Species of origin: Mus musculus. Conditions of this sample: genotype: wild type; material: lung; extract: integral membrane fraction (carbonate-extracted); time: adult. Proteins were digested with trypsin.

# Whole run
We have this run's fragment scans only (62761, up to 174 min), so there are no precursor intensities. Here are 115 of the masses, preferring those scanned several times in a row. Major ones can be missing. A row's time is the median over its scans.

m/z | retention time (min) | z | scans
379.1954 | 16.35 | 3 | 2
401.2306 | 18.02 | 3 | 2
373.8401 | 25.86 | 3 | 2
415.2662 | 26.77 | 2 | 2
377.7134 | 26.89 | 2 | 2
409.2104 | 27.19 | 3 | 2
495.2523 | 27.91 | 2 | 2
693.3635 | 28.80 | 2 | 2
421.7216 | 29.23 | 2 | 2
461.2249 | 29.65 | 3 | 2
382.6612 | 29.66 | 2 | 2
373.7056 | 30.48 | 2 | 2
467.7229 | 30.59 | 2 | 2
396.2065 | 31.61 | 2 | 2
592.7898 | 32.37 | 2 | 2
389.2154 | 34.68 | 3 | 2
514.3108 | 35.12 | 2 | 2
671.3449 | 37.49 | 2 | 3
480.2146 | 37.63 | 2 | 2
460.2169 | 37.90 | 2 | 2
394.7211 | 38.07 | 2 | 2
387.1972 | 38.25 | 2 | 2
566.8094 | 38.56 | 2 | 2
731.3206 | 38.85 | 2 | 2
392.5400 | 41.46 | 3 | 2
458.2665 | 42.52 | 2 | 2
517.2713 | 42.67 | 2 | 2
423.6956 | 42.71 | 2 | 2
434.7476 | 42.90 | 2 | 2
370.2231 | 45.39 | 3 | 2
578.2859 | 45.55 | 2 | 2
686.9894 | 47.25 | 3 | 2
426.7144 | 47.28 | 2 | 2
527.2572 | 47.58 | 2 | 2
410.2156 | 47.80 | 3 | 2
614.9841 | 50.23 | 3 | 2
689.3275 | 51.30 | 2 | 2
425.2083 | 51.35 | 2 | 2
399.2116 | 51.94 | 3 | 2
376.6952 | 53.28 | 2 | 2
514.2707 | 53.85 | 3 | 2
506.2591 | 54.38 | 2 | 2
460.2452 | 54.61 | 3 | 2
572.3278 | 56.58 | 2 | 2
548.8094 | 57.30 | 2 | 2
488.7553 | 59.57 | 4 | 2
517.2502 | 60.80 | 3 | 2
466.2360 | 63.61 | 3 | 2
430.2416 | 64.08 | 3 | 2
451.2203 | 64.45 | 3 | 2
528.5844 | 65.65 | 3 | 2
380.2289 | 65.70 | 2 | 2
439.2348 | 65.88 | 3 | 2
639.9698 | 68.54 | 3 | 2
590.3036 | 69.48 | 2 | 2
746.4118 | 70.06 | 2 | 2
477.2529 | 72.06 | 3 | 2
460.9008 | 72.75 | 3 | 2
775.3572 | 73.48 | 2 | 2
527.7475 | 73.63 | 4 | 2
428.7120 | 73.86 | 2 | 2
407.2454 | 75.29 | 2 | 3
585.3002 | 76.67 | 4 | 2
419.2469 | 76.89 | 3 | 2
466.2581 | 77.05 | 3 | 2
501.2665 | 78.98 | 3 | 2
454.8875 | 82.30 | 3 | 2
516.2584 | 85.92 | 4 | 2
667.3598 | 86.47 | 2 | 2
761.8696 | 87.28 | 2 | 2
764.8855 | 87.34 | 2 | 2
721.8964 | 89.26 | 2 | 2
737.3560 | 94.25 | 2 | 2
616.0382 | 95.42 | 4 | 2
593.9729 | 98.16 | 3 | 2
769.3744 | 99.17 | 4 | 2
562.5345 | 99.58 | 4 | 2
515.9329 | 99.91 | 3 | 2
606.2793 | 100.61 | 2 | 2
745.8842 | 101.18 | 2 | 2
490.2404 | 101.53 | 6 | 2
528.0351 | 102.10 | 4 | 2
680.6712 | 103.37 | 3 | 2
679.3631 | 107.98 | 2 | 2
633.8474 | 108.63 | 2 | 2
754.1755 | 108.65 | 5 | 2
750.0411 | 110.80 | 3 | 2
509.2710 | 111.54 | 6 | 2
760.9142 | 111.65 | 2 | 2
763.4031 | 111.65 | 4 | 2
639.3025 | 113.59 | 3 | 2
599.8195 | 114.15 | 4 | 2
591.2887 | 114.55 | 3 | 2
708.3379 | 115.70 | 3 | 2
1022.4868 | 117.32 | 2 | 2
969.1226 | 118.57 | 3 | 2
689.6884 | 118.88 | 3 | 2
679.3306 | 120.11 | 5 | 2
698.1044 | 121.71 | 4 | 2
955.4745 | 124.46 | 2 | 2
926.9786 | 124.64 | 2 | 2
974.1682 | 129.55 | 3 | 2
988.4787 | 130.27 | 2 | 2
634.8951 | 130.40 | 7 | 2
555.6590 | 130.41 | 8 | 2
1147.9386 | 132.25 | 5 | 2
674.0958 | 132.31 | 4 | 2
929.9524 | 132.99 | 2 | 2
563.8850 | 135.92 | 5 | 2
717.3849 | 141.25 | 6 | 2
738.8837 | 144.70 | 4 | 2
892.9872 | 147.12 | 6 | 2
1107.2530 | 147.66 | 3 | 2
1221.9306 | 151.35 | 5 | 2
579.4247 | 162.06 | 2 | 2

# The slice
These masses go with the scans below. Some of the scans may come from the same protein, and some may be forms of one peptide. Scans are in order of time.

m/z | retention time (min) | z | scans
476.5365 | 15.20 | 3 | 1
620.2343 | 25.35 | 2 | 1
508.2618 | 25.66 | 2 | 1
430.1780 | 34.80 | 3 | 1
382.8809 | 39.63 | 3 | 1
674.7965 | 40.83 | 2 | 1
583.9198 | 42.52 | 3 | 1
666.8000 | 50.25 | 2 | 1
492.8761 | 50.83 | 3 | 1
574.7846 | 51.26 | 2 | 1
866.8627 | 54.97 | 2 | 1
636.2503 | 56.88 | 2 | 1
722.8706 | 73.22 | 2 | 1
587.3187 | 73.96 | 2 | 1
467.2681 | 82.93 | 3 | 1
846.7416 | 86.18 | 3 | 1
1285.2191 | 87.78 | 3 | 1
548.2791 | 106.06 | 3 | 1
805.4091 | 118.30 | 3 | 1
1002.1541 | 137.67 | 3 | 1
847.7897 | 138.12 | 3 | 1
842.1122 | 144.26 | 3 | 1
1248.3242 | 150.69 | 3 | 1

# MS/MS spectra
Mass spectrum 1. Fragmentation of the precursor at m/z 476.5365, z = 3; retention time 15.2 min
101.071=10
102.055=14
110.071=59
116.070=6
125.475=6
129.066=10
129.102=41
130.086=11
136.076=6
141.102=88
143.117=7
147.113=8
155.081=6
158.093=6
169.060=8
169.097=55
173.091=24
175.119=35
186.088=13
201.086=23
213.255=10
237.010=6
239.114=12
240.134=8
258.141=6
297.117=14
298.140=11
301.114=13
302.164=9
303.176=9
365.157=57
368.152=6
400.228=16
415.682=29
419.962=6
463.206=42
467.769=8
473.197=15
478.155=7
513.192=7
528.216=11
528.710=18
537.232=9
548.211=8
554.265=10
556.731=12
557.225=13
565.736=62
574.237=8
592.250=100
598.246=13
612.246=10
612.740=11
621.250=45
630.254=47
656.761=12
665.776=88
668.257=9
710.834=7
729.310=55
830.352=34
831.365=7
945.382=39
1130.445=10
Candidate: PAEGQDTHEC[+57.0215]QR 99%
From: Laminin subunit beta-3 (Lamb3, Q61087)
Peaks accounted for: 101.071 Imm-Q | 102.055 Imm-E | 110.071 Imm-H | 141.102 a2 | 158.093 y1-NH3 | 169.097 b2 | 173.091 internal AE-CO | 175.119 y1 | 186.088 internal GQ | 201.086 internal AE | 239.114 internal TH | 298.140 b3 | 301.114 internal GQD | 303.176 y2 | 365.157 y5^2 | 415.682 y6^2 | 463.206 y3 | 473.197 y7^2 | 528.216 y8-H2O^2 | 528.710 y8-NH3^2 | 537.232 y8^2 | 556.731 y9-H2O^2 | 557.225 y9-NH3^2 | 565.736 y9^2 | 574.237 y4-H2O | 592.250 y4 | 598.246 b6 | 621.250 y10-H2O^2 | 630.254 y10^2 | 656.761 y11-H2O^2 | 665.776 y11^2 | 729.310 y5 | 830.352 y6 | 945.382 y7

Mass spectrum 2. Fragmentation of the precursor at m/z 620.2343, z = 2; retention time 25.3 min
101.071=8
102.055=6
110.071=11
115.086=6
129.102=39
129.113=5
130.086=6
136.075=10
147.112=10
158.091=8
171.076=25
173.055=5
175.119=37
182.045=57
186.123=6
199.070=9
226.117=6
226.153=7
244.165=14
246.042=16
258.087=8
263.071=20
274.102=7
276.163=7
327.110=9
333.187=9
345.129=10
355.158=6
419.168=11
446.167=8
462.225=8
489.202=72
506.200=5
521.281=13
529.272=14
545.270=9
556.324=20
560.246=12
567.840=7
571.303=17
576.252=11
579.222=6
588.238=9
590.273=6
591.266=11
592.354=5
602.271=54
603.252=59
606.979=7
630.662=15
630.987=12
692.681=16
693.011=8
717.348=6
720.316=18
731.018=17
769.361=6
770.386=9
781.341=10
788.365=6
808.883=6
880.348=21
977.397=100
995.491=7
Candidate: DM[+15.9949]PC[+57.0215]EEETGR 99%
From: Laminin subunit beta-3 (Lamb3, Q61087)
Peaks accounted for: 102.055 Imm-E | 129.113 Imm-R | 158.091 y1-NH3 | 175.119 y1 | 199.070 b2-CH4SO | 263.071 b2 | 333.187 y3 | 462.225 y4 | 489.202 y8^2 | 588.238 prec-CH4SO^2 | 591.266 y5 | 720.316 y6 | 880.348 y7 | 977.397 y8

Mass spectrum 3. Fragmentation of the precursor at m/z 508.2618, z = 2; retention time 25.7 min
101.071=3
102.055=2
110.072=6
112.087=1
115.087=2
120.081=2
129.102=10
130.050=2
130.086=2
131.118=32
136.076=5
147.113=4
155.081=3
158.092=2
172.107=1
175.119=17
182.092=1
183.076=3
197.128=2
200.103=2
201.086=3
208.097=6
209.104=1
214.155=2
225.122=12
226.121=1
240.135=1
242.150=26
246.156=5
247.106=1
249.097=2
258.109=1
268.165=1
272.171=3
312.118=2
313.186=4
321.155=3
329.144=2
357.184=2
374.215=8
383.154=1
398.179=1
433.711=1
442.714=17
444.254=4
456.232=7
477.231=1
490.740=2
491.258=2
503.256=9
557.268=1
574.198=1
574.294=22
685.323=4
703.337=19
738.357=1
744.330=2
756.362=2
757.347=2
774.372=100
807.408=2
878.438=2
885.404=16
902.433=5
Candidate: LQAEAEQAR 99%
From: Laminin subunit beta-3 (Lamb3, Q61087)
Peaks accounted for: 101.071 Imm-Q | 102.055 Imm-E | 112.087 Imm-R-NH3 | 158.092 y1-NH3 | 172.107 internal QA-CO | 175.119 y1 | 183.076 internal AE-H2O | 200.103 internal QA | 201.086 internal AE | 214.155 a2 | 225.122 b2-NH3 | 242.150 b2 | 246.156 y2 | 258.109 internal EQ | 313.186 b3 | 329.144 internal QAE | 357.184 y3-NH3 | 374.215 y3 | 442.714 y8-H2O^2 | 503.256 y4 | 557.268 y5-NH3 | 574.294 y5 | 685.323 y6-H2O | 703.337 y6 | 756.362 y7-H2O | 757.347 y7-NH3 | 774.372 y7 | 885.404 y8-NH3 | 902.433 y8

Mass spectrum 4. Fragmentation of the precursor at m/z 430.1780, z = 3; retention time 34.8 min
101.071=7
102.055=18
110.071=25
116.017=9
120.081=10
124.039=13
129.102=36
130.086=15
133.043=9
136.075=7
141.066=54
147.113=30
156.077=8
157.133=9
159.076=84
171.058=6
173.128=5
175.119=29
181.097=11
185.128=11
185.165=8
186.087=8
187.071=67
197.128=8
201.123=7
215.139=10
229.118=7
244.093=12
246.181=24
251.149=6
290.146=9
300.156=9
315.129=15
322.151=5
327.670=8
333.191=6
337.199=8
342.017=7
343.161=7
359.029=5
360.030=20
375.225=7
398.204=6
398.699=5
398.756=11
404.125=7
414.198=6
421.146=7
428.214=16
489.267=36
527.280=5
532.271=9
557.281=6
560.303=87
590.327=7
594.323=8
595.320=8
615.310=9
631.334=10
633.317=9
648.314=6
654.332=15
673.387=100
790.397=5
Candidate: C[+57.0215]DQC[+57.0215]APSHWK 90%
From: Laminin subunit beta-3 (Lamb3, Q61087)
Peaks accounted for: 101.071 Imm-Q | 110.071 Imm-H | 129.102 y1-H2O | 130.086 y1-NH3 | 133.043 a1 | 147.113 y1 | 327.670 y5^2 | 333.191 y2 | 404.125 b3 | 557.281 y4 | 654.332 y5
Probable co-eluting peptide: GELANEVK, charge 2, m/z 430.23; its peaks: 187.071 b2 | 246.181 y2 | 300.156 b3 | 375.225 y3 | 489.267 y4 | 560.303 y5 | 673.387 y6

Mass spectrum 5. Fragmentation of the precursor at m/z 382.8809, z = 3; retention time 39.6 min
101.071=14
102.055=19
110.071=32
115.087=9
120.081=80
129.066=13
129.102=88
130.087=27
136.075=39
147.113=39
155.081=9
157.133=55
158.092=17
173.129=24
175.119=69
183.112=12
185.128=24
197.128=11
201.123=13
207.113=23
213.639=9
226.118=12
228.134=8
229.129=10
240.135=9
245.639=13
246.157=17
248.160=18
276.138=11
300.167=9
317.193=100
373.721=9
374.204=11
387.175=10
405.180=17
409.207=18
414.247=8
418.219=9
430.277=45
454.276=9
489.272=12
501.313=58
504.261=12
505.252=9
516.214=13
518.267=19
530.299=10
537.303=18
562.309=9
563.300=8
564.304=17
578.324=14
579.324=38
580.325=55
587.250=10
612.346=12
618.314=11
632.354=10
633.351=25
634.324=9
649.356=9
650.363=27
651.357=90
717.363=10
Candidate: M[+15.9949]KEIQAIAAR 99%
From: Laminin subunit beta-3 (Lamb3, Q61087)
Peaks accounted for: 101.071 Imm-Q | 102.055 Imm-E | 158.092 y1-NH3 | 175.119 y1 | 229.129 y2-NH3 | 246.157 y2 | 276.138 b2 | 300.167 y3-NH3 | 317.193 y3 | 405.180 b3 | 430.277 y4 | 501.313 y5 | 518.267 b4 | 612.346 y6-NH3 | 717.363 b6

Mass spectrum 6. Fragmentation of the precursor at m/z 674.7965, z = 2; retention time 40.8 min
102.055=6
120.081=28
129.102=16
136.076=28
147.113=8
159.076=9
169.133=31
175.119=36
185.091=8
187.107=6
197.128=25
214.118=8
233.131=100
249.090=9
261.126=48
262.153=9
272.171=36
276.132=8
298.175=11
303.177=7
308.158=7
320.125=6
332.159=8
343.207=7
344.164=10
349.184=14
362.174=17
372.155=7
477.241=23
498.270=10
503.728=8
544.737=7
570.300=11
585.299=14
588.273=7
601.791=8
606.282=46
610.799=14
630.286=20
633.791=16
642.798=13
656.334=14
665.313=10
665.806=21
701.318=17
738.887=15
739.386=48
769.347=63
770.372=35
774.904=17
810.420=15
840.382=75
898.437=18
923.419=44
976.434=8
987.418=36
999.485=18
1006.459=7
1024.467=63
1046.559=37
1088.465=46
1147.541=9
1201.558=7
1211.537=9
Candidate: M[+15.9949]LTM[+15.9949]AYEQSSR 99%
From: Laminin subunit beta-3 (Lamb3, Q61087)
Peaks accounted for: 102.055 Imm-E | 136.076 Imm-Y | 175.119 y1 | 197.128 b2-CH4SO | 233.131 a2 | 249.090 internal TM[+15.9949] | 261.126 b2 | 262.153 y2 | 298.175 b3-CH4SO | 320.125 internal TM[+15.9949]A | 332.159 y3-NH3 | 344.164 b3-H2O | 349.184 y3 | 362.174 b3 | 477.241 y4 | 544.737 y9^2 | 588.273 y5-H2O | 606.282 y5 | 642.798 prec-CH4SO^2 | 769.347 y6 | 840.382 y7 | 923.419 y8-CH4SO | 987.418 y8 | 1024.467 y9-CH4SO | 1088.465 y9 | 1201.558 y10

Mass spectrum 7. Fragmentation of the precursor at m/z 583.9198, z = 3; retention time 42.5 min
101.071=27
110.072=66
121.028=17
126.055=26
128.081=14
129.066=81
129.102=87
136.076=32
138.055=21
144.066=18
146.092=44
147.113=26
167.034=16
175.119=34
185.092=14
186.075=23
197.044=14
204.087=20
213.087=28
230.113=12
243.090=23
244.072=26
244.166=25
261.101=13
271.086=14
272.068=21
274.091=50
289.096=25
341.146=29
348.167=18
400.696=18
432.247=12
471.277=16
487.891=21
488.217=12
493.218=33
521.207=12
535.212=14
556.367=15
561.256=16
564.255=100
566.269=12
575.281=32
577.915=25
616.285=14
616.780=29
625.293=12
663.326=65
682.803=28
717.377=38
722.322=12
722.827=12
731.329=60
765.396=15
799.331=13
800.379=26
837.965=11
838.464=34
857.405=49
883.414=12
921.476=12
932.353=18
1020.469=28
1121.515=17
Candidate: QC[+57.0215]PDQTYGHVATGC[+57.0215]R 99%
From: Laminin subunit beta-3 (Lamb3, Q61087)
Peaks accounted for: 101.071 a1 | 110.072 Imm-H | 136.076 Imm-Y | 175.119 y1 | 185.092 internal PD-CO | 213.087 internal PD | 230.113 internal QT | 261.101 a2 | 271.086 b2-H2O | 272.068 b2-NH3 | 289.096 b2 | 341.146 internal PDQ | 400.696 y7^2 | 487.891 y13^3 | 493.218 y4 | 535.212 b9-H2O^2 | 561.256 y10^2 | 564.255 y5 | 577.915 prec-H2O^3 | 616.285 y11-H2O^2 | 616.780 y11-NH3^2 | 625.293 y11^2 | 663.326 y6 | 682.803 y12^2 | 722.322 y13-H2O^2 | 722.827 y13-H2O^2+i | 731.329 y13^2 | 800.379 y7 | 857.405 y8 | 932.353 b8-H2O | 1020.469 y9 | 1121.515 y10

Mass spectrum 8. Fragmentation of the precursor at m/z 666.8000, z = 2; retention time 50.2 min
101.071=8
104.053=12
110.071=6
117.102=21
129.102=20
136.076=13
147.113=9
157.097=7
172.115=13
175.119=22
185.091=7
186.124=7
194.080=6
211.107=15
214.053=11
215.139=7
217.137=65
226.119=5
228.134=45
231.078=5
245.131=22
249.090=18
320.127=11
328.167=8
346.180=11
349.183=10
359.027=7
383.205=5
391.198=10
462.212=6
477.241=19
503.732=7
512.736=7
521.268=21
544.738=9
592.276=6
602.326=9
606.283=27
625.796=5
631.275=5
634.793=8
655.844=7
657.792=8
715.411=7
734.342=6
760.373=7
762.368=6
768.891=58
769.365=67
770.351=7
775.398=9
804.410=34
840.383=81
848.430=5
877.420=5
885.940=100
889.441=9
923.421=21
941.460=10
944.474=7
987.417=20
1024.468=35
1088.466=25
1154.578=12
Compared with scan 6, the neutral mass is about 15.99 Da lighter. The peaks in common include scan 6's y1, y3, y4, y5, y7, y8, y9 and y9^2. Shifted by that mass: that scan's b2 to 245.131, b3 to 346.180.
Candidate: MLTM[+15.9949]AYEQSSR 99%
From: Laminin subunit beta-3 (Lamb3, Q61087)
Peaks accounted for: 101.071 Imm-Q | 104.053 Imm-M | 136.076 Imm-Y | 175.119 y1 | 217.137 a2 | 245.131 b2 | 320.127 internal TM[+15.9949]A | 328.167 b3-H2O | 346.180 b3 | 349.183 y3 | 477.241 y4 | 512.736 y9-CH4SO^2 | 544.738 y9^2 | 592.276 y10-H2O^2 | 606.283 y5 | 657.792 prec-H2O^2 | 840.383 y7 | 923.421 y8-CH4SO | 987.417 y8 | 1024.468 y9-CH4SO | 1088.466 y9

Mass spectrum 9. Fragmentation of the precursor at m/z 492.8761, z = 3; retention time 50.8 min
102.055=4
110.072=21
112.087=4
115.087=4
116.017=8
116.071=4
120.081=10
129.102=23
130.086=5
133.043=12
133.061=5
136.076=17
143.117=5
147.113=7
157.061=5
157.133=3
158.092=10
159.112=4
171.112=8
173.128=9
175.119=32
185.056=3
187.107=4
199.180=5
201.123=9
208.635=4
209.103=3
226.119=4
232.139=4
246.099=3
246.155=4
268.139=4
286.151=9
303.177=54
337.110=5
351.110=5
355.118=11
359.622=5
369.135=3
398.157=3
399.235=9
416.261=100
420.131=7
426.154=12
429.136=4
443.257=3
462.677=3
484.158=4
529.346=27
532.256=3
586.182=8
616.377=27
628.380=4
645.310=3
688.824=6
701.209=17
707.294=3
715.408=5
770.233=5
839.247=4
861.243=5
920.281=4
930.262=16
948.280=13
Candidate: GC[+57.0215]HAC[+57.0215]DC[+57.0215]SILGAR 99%
From: Laminin subunit beta-3 (Lamb3, Q61087)
Peaks accounted for: 110.072 Imm-H | 112.087 Imm-R-NH3 | 133.043 Imm-C(cam) | 143.117 internal LG-CO | 158.092 y1-NH3 | 171.112 internal LG | 173.128 internal SI-CO | 175.119 y1 | 201.123 internal SI | 208.635 y4^2 | 209.103 internal HA | 246.155 y2 | 286.151 y3-NH3 | 303.177 y3 | 337.110 b3-H2O | 351.110 b6^2 | 355.118 b3 | 369.135 internal C[+57.0215]HA | 398.157 a4 | 399.235 y4-NH3 | 416.261 y4 | 426.154 b4 | 484.158 internal HAC[+57.0215]D | 529.346 y5 | 586.182 b5 | 616.377 y6 | 701.209 b6 | 861.243 b7 | 920.281 a8 | 930.262 b8-H2O | 948.280 b8

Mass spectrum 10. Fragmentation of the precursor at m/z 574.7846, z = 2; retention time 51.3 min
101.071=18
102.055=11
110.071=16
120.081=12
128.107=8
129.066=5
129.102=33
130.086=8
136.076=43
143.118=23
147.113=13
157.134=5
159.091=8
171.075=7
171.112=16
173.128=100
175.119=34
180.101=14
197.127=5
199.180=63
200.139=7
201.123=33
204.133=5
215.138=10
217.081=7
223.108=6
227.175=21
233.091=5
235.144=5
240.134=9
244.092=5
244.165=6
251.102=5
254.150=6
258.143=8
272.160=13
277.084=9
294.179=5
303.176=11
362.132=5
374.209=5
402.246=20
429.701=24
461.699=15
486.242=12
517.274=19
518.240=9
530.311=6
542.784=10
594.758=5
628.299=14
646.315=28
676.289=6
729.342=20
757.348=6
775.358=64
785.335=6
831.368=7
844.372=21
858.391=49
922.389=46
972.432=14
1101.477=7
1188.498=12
Candidate: LLM[+15.9949]EEDVQR 99%
From: Laminin subunit beta-3 (Lamb3, Q61087)
Peaks accounted for: 101.071 Imm-Q | 102.055 Imm-E | 175.119 y1 | 199.180 a2 | 227.175 b2 | 303.176 y2 | 374.209 b3 | 402.246 y3 | 429.701 y7-CH4SO^2 | 461.699 y7^2 | 486.242 y8-CH4SO^2 | 517.274 y4 | 518.240 y8^2 | 542.784 prec-CH4SO^2 | 628.299 y5-H2O | 646.315 y5 | 757.348 y6-H2O | 775.358 y6 | 858.391 y7-CH4SO | 922.389 y7
Probable co-eluting peptide: TVAVYSEQDTGQMHR, charge 3, m/z 574.60; its peaks: 201.123 b2 | 272.160 b3 | 729.342 y6 | 844.372 y7 | 972.432 y8 | 1101.477 y9 | 1188.498 y10

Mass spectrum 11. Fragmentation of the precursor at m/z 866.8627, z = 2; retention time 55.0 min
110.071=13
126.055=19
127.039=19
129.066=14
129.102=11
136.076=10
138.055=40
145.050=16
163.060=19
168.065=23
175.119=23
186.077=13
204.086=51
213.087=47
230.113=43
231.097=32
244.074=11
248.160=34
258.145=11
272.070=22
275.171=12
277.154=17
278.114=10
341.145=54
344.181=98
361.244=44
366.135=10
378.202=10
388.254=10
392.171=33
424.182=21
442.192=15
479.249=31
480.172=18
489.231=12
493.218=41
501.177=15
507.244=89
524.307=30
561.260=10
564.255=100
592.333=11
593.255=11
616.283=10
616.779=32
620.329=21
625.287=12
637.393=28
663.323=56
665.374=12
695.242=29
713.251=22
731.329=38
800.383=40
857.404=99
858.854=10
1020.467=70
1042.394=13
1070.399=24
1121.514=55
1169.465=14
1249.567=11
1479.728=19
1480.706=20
Against scan 7, the neutral mass is about 17.03 Da lighter. The peaks in common include scan 7's y6, y7, y8, y9, y10, y10^2, y11^2 and y13^2. Moved by the same mass: that scan's b2 to 272.070.
Candidate: [-17.0265]-QC[+57.0215]PDQTYGHVATGC[+57.0215]R 99%
From: Laminin subunit beta-3 (Lamb3, Q61087)
Peaks accounted for: 110.071 Imm-H | 136.076 Imm-Y | 175.119 y1 | 213.087 internal PD | 230.113 internal QT | 244.074 a2 | 272.070 b2 | 341.145 internal PDQ | 392.171 y3 | 442.192 internal PDQT | 493.218 y4 | 501.177 internal C[+57.0215]PDQ | 561.260 y10^2 | 564.255 y5 | 616.283 y11-H2O^2 | 616.779 y11-NH3^2 | 625.287 y11^2 | 663.323 y6 | 695.242 b6-H2O | 713.251 b6 | 731.329 y13^2 | 800.383 y7 | 857.404 y8 | 1020.467 y9 | 1070.399 b9 | 1121.514 y10 | 1169.465 b10 | 1249.567 y11

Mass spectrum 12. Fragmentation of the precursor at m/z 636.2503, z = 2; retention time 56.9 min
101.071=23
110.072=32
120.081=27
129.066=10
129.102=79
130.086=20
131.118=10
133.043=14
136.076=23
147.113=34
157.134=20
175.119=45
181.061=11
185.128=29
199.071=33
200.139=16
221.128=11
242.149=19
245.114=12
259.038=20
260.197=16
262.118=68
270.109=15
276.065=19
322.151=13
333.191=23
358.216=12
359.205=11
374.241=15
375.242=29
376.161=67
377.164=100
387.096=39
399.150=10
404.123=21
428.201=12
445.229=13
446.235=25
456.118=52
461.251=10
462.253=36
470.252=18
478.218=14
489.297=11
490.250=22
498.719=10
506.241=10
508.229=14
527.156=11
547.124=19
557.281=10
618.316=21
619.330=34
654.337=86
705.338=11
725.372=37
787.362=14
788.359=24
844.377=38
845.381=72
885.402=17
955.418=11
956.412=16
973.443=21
Relative to scan 4, this peptide measures about 17.03 Da lighter. Shared peaks include scan 4's y1, y2, y4 and y5. Moved by the same mass: scan 4's b3 to 387.096.
Candidate: C[+39.9949]DQC[+57.0215]APSHWK 75%
From: Laminin subunit beta-3 (Lamb3, Q61087), if the peptide is right
Peaks accounted for: 101.071 Imm-Q | 110.072 Imm-H | 129.102 y1-H2O | 130.086 y1-NH3 | 133.043 Imm-C(cam) | 147.113 y1 | 259.038 b2 | 322.151 internal PSH | 333.191 y2 | 387.096 b3 | 404.123 internal DQC[+57.0215] | 470.252 y3 | 498.719 y8-NH3^2 | 508.229 internal PSHW | 547.124 b4 | 557.281 y4 | 654.337 y5 | 725.372 y6 | 885.402 y7

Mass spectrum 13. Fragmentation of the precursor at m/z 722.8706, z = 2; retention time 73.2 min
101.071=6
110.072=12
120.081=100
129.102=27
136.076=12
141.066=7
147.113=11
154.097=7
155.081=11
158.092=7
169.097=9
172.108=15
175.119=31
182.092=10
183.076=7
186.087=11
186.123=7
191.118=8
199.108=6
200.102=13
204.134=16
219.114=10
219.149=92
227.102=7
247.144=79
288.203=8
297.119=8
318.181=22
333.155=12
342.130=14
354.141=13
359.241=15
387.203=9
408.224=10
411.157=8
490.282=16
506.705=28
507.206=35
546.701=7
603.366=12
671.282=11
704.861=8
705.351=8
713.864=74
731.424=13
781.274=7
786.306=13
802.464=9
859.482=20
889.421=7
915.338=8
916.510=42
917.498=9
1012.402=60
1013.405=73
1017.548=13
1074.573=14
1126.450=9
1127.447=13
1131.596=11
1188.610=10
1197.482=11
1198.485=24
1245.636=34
Candidate: QAGGGGTGGAQLMALR 99%
From: Laminin subunit beta-3 (Lamb3, Q61087)
Peaks accounted for: 101.071 a1 | 158.092 y1-NH3 | 172.108 a2 | 175.119 y1 | 182.092 b2-H2O | 183.076 b2-NH3 | 186.087 internal AGG | 200.102 b2 | 288.203 y2 | 297.119 b4-NH3 | 354.141 b5-NH3 | 359.241 y3 | 490.282 y4 | 603.366 y5 | 713.864 prec-H2O^2 | 731.424 y6 | 802.464 y7 | 859.482 y8 | 916.510 y9 | 1017.548 y10 | 1074.573 y11 | 1131.596 y12 | 1188.610 y13 | 1245.636 y14

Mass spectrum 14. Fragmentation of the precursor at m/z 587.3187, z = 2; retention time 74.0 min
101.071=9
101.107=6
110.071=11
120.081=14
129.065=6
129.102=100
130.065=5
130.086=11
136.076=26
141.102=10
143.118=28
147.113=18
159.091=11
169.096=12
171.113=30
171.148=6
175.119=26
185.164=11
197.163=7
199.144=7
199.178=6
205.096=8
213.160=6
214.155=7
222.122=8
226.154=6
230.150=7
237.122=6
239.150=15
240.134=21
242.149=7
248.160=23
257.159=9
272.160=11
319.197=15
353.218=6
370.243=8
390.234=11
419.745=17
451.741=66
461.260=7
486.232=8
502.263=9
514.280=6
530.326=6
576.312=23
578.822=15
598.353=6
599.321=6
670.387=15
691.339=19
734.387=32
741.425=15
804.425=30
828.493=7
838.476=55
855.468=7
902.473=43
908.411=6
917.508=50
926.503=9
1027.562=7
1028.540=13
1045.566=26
Candidate: GLTPAGM[+15.9949]LIER 98%
From: Laminin subunit beta-3 (Lamb3, Q61087)
Peaks accounted for: 143.118 a2 | 171.113 b2 | 175.119 y1 | 272.160 b3 | 419.745 y8-CH4SO^2 | 451.741 y8^2 | 502.263 y9^2 | 530.326 y4 | 599.321 internal PAGM[+15.9949]LI | 670.387 y6-CH4SO | 734.387 y6 | 741.425 y7-CH4SO | 838.476 y8-CH4SO | 902.473 y8

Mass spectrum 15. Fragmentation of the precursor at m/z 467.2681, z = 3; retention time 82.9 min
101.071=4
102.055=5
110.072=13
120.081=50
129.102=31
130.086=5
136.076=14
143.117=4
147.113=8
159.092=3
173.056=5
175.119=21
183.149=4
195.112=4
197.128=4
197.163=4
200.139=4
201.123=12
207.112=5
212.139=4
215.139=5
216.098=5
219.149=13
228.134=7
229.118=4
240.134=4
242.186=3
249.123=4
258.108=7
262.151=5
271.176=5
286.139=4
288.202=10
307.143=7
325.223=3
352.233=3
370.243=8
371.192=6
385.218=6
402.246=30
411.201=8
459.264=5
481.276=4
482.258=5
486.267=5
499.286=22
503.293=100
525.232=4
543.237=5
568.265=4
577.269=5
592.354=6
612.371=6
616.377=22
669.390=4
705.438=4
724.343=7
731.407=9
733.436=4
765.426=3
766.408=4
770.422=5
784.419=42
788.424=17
Candidate: KIQELGDITNLR 99%
From: Laminin subunit beta-3 (Lamb3, Q61087)
Peaks accounted for: 101.071 Imm-Q | 102.055 Imm-E | 173.056 internal GD | 175.119 y1 | 197.128 internal IT-H2O | 200.139 internal NL-CO | 201.123 internal DI-CO | 215.139 internal IT | 216.098 internal TN | 228.134 internal NL | 229.118 internal DI | 242.186 b2 | 258.108 internal QE | 271.176 y2-NH3 | 286.139 internal LGD | 288.202 y2 | 352.233 b3-H2O | 370.243 b3 | 371.192 internal IQE | 385.218 y3-NH3 | 402.246 y3 | 481.276 b4-H2O | 482.258 b4-NH3 | 486.267 y4-NH3 | 499.286 b4 | 503.293 y4 | 612.371 b5 | 616.377 y5 | 669.390 b6 | 731.407 y6 | 766.408 b7-H2O | 770.422 y7-H2O | 784.419 b7 | 788.424 y7

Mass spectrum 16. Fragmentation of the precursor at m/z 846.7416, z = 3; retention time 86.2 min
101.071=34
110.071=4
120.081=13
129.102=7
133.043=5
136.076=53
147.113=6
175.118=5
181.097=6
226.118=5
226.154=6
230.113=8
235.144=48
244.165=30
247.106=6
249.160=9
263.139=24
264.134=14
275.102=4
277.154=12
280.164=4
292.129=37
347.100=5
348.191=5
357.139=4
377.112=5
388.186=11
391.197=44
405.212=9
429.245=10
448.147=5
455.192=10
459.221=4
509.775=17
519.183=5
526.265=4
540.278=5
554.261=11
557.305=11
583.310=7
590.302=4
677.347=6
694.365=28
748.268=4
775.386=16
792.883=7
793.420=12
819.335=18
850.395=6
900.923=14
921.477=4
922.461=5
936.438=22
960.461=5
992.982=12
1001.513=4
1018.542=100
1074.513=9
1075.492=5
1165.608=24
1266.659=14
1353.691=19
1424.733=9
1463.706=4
Candidate: VYQYLATDC[+57.0215]ASTFPQVHQGQPK 99%
From: Laminin subunit beta-3 (Lamb3, Q61087)
Peaks accounted for: 101.071 Imm-Q | 110.071 Imm-H | 120.081 Imm-F | 129.102 y1-H2O | 133.043 Imm-C(cam) | 136.076 Imm-Y | 147.113 y1 | 226.118 internal PQ | 226.154 y2-H2O | 235.144 a2 | 244.165 y2 | 249.160 internal YL-CO | 263.139 b2 | 264.134 internal YQ-CO | 277.154 internal YL | 292.129 internal YQ | 347.100 internal DC[+57.0215]A | 348.191 internal YLA | 377.112 internal TDC[+57.0215] | 391.197 b3 | 405.212 internal QYL | 429.245 y4 | 448.147 internal ATDC[+57.0215] | 455.192 internal YQY | 509.775 y9^2 | 526.265 a4 | 540.278 y5-NH3 | 554.261 b4 | 557.305 y5 | 583.310 y10^2 | 590.302 internal PQVHQ | 677.347 y12^2 | 694.365 y6 | 792.883 y14^2 | 850.395 y15^2 | 900.923 y16^2 | 936.438 y17^2 | 992.982 y18^2 | 1001.513 y9-NH3 | 1018.542 y9 | 1074.513 y19^2 | 1075.492 b19-NH3^2 | 1165.608 y10 | 1266.659 y11 | 1353.691 y12 | 1424.733 y13

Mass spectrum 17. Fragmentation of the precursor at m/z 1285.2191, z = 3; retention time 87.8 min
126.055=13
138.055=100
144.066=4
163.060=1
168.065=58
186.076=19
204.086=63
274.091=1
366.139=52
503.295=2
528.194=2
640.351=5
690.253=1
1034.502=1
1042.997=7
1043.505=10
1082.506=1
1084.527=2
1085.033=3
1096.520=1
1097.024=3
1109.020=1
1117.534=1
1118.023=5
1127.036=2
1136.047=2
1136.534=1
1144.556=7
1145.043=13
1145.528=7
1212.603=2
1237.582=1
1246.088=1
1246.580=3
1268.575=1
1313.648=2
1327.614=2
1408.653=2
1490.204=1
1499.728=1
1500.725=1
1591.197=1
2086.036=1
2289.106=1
Candidate: NATEGLWTGTGLEDHGLASR plus an N-glycan near 1769 Da; its composition is open 90%
From: Laminin subunit beta-3 (Lamb3, Q61087)
Peaks accounted for: 138.055 ox HexNAc fragment | 144.066 ox HexNAc fragment | 168.065 ox HexNAc-2H2O | 186.076 ox HexNAc-H2O | 204.086 ox HexNAc | 366.139 ox HexHexNAc | 503.295 y5 | 528.194 ox Hex2HexNAc | 640.351 y6 | 1042.997 Y0^2 | 1043.505 Y0^2+i | 1144.556 Y1^2 | 1212.603 y12 | 1246.088 Y2^2 | 1246.580 Y2^2+i | 1313.648 y13 | 1499.728 y14 | 1500.725 y14+i

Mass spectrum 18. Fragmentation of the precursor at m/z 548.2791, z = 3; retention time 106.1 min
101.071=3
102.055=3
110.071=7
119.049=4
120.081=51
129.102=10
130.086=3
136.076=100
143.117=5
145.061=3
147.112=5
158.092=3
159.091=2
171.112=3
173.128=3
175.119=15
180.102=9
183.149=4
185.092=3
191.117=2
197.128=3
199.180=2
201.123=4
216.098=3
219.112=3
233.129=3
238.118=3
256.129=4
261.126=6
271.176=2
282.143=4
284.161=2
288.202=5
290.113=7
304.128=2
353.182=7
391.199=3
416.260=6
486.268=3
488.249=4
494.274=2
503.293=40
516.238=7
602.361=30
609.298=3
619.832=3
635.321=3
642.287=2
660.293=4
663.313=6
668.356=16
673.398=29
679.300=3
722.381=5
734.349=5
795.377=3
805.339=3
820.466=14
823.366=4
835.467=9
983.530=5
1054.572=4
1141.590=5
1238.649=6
Candidate: GSYPPSAYFAVSQLR 99%
From: Laminin subunit beta-3 (Lamb3, Q61087)
Peaks accounted for: 101.071 Imm-Q | 120.081 Imm-F | 136.076 Imm-Y | 143.117 internal AV-CO | 145.061 b2 | 158.092 y1-NH3 | 171.112 internal AV | 175.119 y1 | 185.092 internal PS | 191.117 internal FA-CO | 216.098 internal SQ | 219.112 internal FA | 238.118 internal PSA-H2O | 256.129 internal PSA | 271.176 y2-NH3 | 282.143 internal PPS | 288.202 y2 | 290.113 b3-H2O | 353.182 internal PPSA | 416.260 y3 | 486.268 y4-NH3 | 503.293 y4 | 602.361 y5 | 619.832 y11^2 | 642.287 b7-H2O | 660.293 b7 | 663.313 internal PPSAYF | 668.356 y12^2 | 673.398 y6 | 820.466 y7 | 823.366 b8 | 983.530 y8 | 1054.572 y9 | 1141.590 y10 | 1238.649 y11
Probable co-eluting peptide: LM[+15.9949]LLDATFR, charge 2, m/z 548.30; its peaks: 261.126 b2 | 494.274 y4 | 609.298 y5 | 722.381 y6 | 835.467 y7

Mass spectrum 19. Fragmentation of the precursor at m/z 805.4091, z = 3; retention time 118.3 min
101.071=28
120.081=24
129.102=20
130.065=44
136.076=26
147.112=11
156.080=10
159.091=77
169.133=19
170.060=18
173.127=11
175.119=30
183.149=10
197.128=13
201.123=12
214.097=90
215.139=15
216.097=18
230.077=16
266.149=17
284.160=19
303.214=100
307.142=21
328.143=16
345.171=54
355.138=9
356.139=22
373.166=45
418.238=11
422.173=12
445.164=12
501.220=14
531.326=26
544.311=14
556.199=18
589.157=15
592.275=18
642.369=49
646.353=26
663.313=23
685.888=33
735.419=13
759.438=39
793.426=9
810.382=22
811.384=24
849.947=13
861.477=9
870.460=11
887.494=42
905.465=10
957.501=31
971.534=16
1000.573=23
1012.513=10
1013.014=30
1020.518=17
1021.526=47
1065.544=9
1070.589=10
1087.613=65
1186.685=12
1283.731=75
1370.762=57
Candidate: WWQSQNDVSPVSLQLDLDKR 99%
From: Laminin subunit beta-3 (Lamb3, Q61087)
Peaks accounted for: 101.071 Imm-Q | 159.091 Imm-W | 169.133 internal PV-CO | 173.127 internal SL-CO | 175.119 y1 | 197.128 internal PV | 201.123 internal SL | 216.097 internal QS | 230.077 internal ND | 266.149 internal VSP-H2O | 284.160 internal VSP | 303.214 y2 | 345.171 a2 | 373.166 b2 | 418.238 y3 | 445.164 internal SQND | 501.220 b3 | 531.326 y4 | 544.311 y9^2 | 642.369 y11^2 | 646.353 y5 | 685.888 y12^2 | 735.419 y13^2 | 759.438 y6 | 849.947 y15^2 | 870.460 y7-NH3 | 887.494 y7 | 905.465 y16-NH3^2 | 957.501 y17^2 | 1000.573 y8 | 1012.513 y18-H2O^2 | 1013.014 y18-NH3^2 | 1021.526 y18^2 | 1070.589 y9-NH3 | 1087.613 y9 | 1186.685 y10 | 1283.731 y11 | 1370.762 y12

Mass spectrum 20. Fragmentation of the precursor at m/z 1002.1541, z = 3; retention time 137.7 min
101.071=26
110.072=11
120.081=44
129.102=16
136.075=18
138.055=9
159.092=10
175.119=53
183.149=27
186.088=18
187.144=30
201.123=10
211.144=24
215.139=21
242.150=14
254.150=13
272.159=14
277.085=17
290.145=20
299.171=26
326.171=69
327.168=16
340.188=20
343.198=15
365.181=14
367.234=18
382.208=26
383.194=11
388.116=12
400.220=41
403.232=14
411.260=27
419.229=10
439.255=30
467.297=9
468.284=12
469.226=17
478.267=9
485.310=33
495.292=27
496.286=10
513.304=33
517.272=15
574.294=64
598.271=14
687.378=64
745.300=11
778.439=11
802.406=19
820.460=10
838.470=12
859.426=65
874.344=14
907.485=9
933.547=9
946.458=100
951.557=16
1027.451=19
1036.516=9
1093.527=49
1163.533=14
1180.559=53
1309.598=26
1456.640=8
Candidate: TLQGLPLDLPLEEEM[+15.9949]ESFSGDLGNLDR 99%
From: Laminin subunit beta-3 (Lamb3, Q61087)
Peaks accounted for: 101.071 Imm-Q | 120.081 Imm-F | 175.119 y1 | 183.149 internal LP-CO | 186.088 internal QG | 187.144 a2 | 211.144 internal LP | 215.139 b2 | 242.150 internal LQ | 277.085 internal EM[+15.9949] | 290.145 y2 | 299.171 internal LQG | 326.171 b3-NH3 | 340.188 internal PLE | 343.198 b3 | 382.208 b4-H2O | 383.194 b4-NH3 | 400.220 b4 | 403.232 y3 | 439.255 internal LPLD | 469.226 internal PLEE | 485.310 a5 | 495.292 b5-H2O | 513.304 b5 | 517.272 y4 | 574.294 y5 | 598.271 internal PLEEE | 687.378 y6 | 802.406 y7 | 820.460 b8-H2O | 838.470 b8 | 859.426 y8 | 933.547 b9-H2O | 946.458 y9 | 951.557 b9 | 1027.451 y18^2 | 1093.527 y10 | 1163.533 y11-NH3 | 1180.559 y11 | 1309.598 y12 | 1456.640 y13

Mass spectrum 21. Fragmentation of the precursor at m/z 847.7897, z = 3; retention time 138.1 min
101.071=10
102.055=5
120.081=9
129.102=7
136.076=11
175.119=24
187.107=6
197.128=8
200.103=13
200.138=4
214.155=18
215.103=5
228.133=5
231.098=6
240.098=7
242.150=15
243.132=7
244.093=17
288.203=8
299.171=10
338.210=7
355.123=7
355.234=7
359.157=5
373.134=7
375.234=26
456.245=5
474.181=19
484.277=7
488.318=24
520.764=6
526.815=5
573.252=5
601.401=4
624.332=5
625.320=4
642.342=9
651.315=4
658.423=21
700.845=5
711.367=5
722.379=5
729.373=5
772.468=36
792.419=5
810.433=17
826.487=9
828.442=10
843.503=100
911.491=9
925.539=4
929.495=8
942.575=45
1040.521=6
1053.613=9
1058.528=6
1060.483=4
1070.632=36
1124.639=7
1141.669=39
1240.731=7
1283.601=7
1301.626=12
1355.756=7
Candidate: QILEGTSVTEQDVAQVANGILSIR 99%
From: Laminin subunit beta-3 (Lamb3, Q61087)
Peaks accounted for: 101.071 a1 | 102.055 Imm-E | 175.119 y1 | 187.107 internal SV | 200.103 internal AQ | 200.138 internal QV-CO | 214.155 a2 | 215.103 internal DV | 228.133 internal QV | 231.098 internal TE | 242.150 b2 | 243.132 internal LE | 244.093 internal QD | 288.203 y2 | 299.171 internal VAQ | 338.210 b3-NH3 | 355.123 internal EQD-H2O | 355.234 b3 | 359.157 internal TEQ | 373.134 internal EQD | 375.234 y3 | 474.181 internal TEQD | 484.277 b4 | 488.318 y4 | 526.815 y10-H2O^2 | 601.401 y5 | 624.332 b6-H2O | 625.320 b6-NH3 | 642.342 b6 | 658.423 y6 | 711.367 b7-H2O | 729.373 b7 | 772.468 y7 | 810.433 b8-H2O | 826.487 y8-NH3 | 828.442 b8 | 843.503 y8 | 911.491 b9-H2O | 925.539 y9-NH3 | 929.495 b9 | 942.575 y9 | 1040.521 b10-H2O | 1053.613 y10-NH3 | 1058.528 b10 | 1070.632 y10 | 1124.639 y11-NH3 | 1141.669 y11 | 1240.731 y12 | 1283.601 b12-H2O | 1301.626 b12 | 1355.756 y13

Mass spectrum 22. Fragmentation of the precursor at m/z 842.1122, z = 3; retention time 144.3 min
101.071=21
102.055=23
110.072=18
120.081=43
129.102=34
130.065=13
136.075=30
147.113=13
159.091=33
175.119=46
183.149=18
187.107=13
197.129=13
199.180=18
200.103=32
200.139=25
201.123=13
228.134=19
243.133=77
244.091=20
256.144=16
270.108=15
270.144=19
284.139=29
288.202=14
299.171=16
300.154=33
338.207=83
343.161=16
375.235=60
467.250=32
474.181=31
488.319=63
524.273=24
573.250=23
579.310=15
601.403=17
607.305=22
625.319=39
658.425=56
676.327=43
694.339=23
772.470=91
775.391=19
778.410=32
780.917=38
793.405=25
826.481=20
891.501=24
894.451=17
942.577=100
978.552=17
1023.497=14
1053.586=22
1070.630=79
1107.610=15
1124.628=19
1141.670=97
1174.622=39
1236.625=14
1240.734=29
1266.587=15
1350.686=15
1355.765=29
Relative to scan 21, the neutral mass is about 17.03 Da lighter. The peaks in common include that scan's y5, y6, y7, y9, y10, y11, y12 and y13. Moved by the same mass: scan 21's b3 to 338.207, b4 to 467.250, b6 to 625.319.
Candidate: [-17.0265]-QILEGTSVTEQDVAQVANGILSIR 99%
From: Laminin subunit beta-3 (Lamb3, Q61087)
Peaks accounted for: 101.071 Imm-Q | 102.055 Imm-E | 175.119 y1 | 187.107 internal SV | 197.129 a2 | 200.103 internal AQ | 200.139 internal QV-CO | 201.123 internal VT | 228.134 internal QV | 243.133 internal LE | 244.091 internal QD | 288.202 y2 | 299.171 internal VAQ | 300.154 internal LEG | 338.207 b3 | 343.161 internal QDV | 375.235 y3 | 467.250 b4 | 474.181 internal TEQD | 488.319 y4 | 524.273 b5 | 601.403 y5 | 607.305 b6-H2O | 625.319 b6 | 658.425 y6 | 694.339 b7-H2O | 772.470 y7 | 793.405 b8-H2O | 826.481 y8-NH3 | 894.451 b9-H2O | 942.577 y9 | 1023.497 b10-H2O | 1070.630 y10 | 1141.670 y11 | 1240.734 y12 | 1266.587 b12-H2O | 1355.765 y13

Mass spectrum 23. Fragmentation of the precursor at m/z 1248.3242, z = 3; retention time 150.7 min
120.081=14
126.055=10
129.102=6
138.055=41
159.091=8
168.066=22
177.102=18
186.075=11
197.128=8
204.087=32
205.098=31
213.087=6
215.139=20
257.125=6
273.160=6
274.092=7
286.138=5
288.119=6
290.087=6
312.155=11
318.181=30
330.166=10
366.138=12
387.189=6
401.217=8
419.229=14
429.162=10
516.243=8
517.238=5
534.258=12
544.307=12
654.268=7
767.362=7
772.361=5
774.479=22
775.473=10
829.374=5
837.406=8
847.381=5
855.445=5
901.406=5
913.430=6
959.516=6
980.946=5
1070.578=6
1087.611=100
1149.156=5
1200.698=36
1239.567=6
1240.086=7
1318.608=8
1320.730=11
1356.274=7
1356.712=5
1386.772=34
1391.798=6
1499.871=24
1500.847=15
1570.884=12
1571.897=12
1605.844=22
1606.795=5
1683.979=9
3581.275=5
Candidate: GFLTDPDTDAATIQQVSEAVLALWLPTDSATVLRK 45%; GFLTDPDTDAATIQQVSEAVLAIWLPTDSATVLRK 45%
These differ only by I and L, which have the same mass.
From: Laminin subunit beta-3 (Lamb3, Q61087)
Peaks accounted for, taking the likeliest candidate: 120.081 Imm-F | 129.102 y1-H2O | 159.091 Imm-W | 177.102 a2 | 197.128 internal LT-H2O | 205.098 b2 | 213.087 internal DP | 215.139 internal LT | 257.125 internal QQ | 288.119 internal TDA | 312.155 internal LTD-H2O | 318.181 b3 | 330.166 internal LTD | 387.189 internal VSEA | 401.217 b4-H2O | 419.229 b4 | 429.162 internal TDPD | 516.243 b5-H2O | 534.258 b5 | 544.307 y10^2 | 774.479 y7 | 829.374 b8-H2O | 847.381 b8 | 1070.578 y10-NH3 | 1087.611 y10 | 1149.156 y21^2 | 1200.698 y11 | 1318.608 b13 | 1386.772 y12 | 1499.871 y13 | 1570.884 y14 | 1571.897 y14+i | 1683.979 y15

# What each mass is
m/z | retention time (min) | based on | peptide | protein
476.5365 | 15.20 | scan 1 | PAEGQDTHEC[+57.0215]QR | Lamb3
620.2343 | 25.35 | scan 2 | DM[+15.9949]PC[+57.0215]EEETGR | Lamb3
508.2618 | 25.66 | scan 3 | LQAEAEQAR | Lamb3
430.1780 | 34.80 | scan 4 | C[+57.0215]DQC[+57.0215]APSHWK | Lamb3
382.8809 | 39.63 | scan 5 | M[+15.9949]KEIQAIAAR | Lamb3
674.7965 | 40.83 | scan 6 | M[+15.9949]LTM[+15.9949]AYEQSSR | Lamb3
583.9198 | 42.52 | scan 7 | QC[+57.0215]PDQTYGHVATGC[+57.0215]R | Lamb3
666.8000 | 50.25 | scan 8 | MLTM[+15.9949]AYEQSSR | Lamb3
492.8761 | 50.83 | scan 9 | GC[+57.0215]HAC[+57.0215]DC[+57.0215]SILGAR | Lamb3
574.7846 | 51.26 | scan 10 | LLM[+15.9949]EEDVQR | Lamb3
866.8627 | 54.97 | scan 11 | [-17.0265]-QC[+57.0215]PDQTYGHVATGC[+57.0215]R | Lamb3
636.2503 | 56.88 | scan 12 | C[+39.9949]DQC[+57.0215]APSHWK (uncertain) | Lamb3, if the peptide is right
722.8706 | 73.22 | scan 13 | QAGGGGTGGAQLMALR | Lamb3
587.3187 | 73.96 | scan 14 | GLTPAGM[+15.9949]LIER | Lamb3
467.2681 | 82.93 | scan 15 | KIQELGDITNLR | Lamb3
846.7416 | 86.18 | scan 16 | VYQYLATDC[+57.0215]ASTFPQVHQGQPK | Lamb3
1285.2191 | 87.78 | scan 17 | NATEGLWTGTGLEDHGLASR plus an N-glycan near 1769 Da; its composition is open | Lamb3
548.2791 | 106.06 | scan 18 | GSYPPSAYFAVSQLR | Lamb3
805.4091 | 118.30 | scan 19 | WWQSQNDVSPVSLQLDLDKR | Lamb3
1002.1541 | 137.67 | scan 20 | TLQGLPLDLPLEEEM[+15.9949]ESFSGDLGNLDR | Lamb3
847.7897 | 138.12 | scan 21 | QILEGTSVTEQDVAQVANGILSIR | Lamb3
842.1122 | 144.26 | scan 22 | [-17.0265]-QILEGTSVTEQDVAQVANGILSIR | Lamb3
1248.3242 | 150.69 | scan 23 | GFLTDPDTDAATIQQVSEAVLALWLPTDSATVLRK (I or L uncertain) | Lamb3

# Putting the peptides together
- Scans 1, 2, 3, 4, 5, 6, 7, 8, 9, 10, 11, 13, 14, 15, 16, 17, 18, 19, 20, 21, 22 and 23: 19 peptides of Laminin subunit beta-3 (Lamb3, Q61087). These scans cover residues 94-113, 125-135, 145-166, 207-218, 231-245, 301-312, 424-436, 438-447, 459-468, 515-529, 601-620, 633-656, 658-684, 714-724, 752-767, 875-883, 893-937 and 958-966 of its 1168 residues. Scan 12 may belong here too.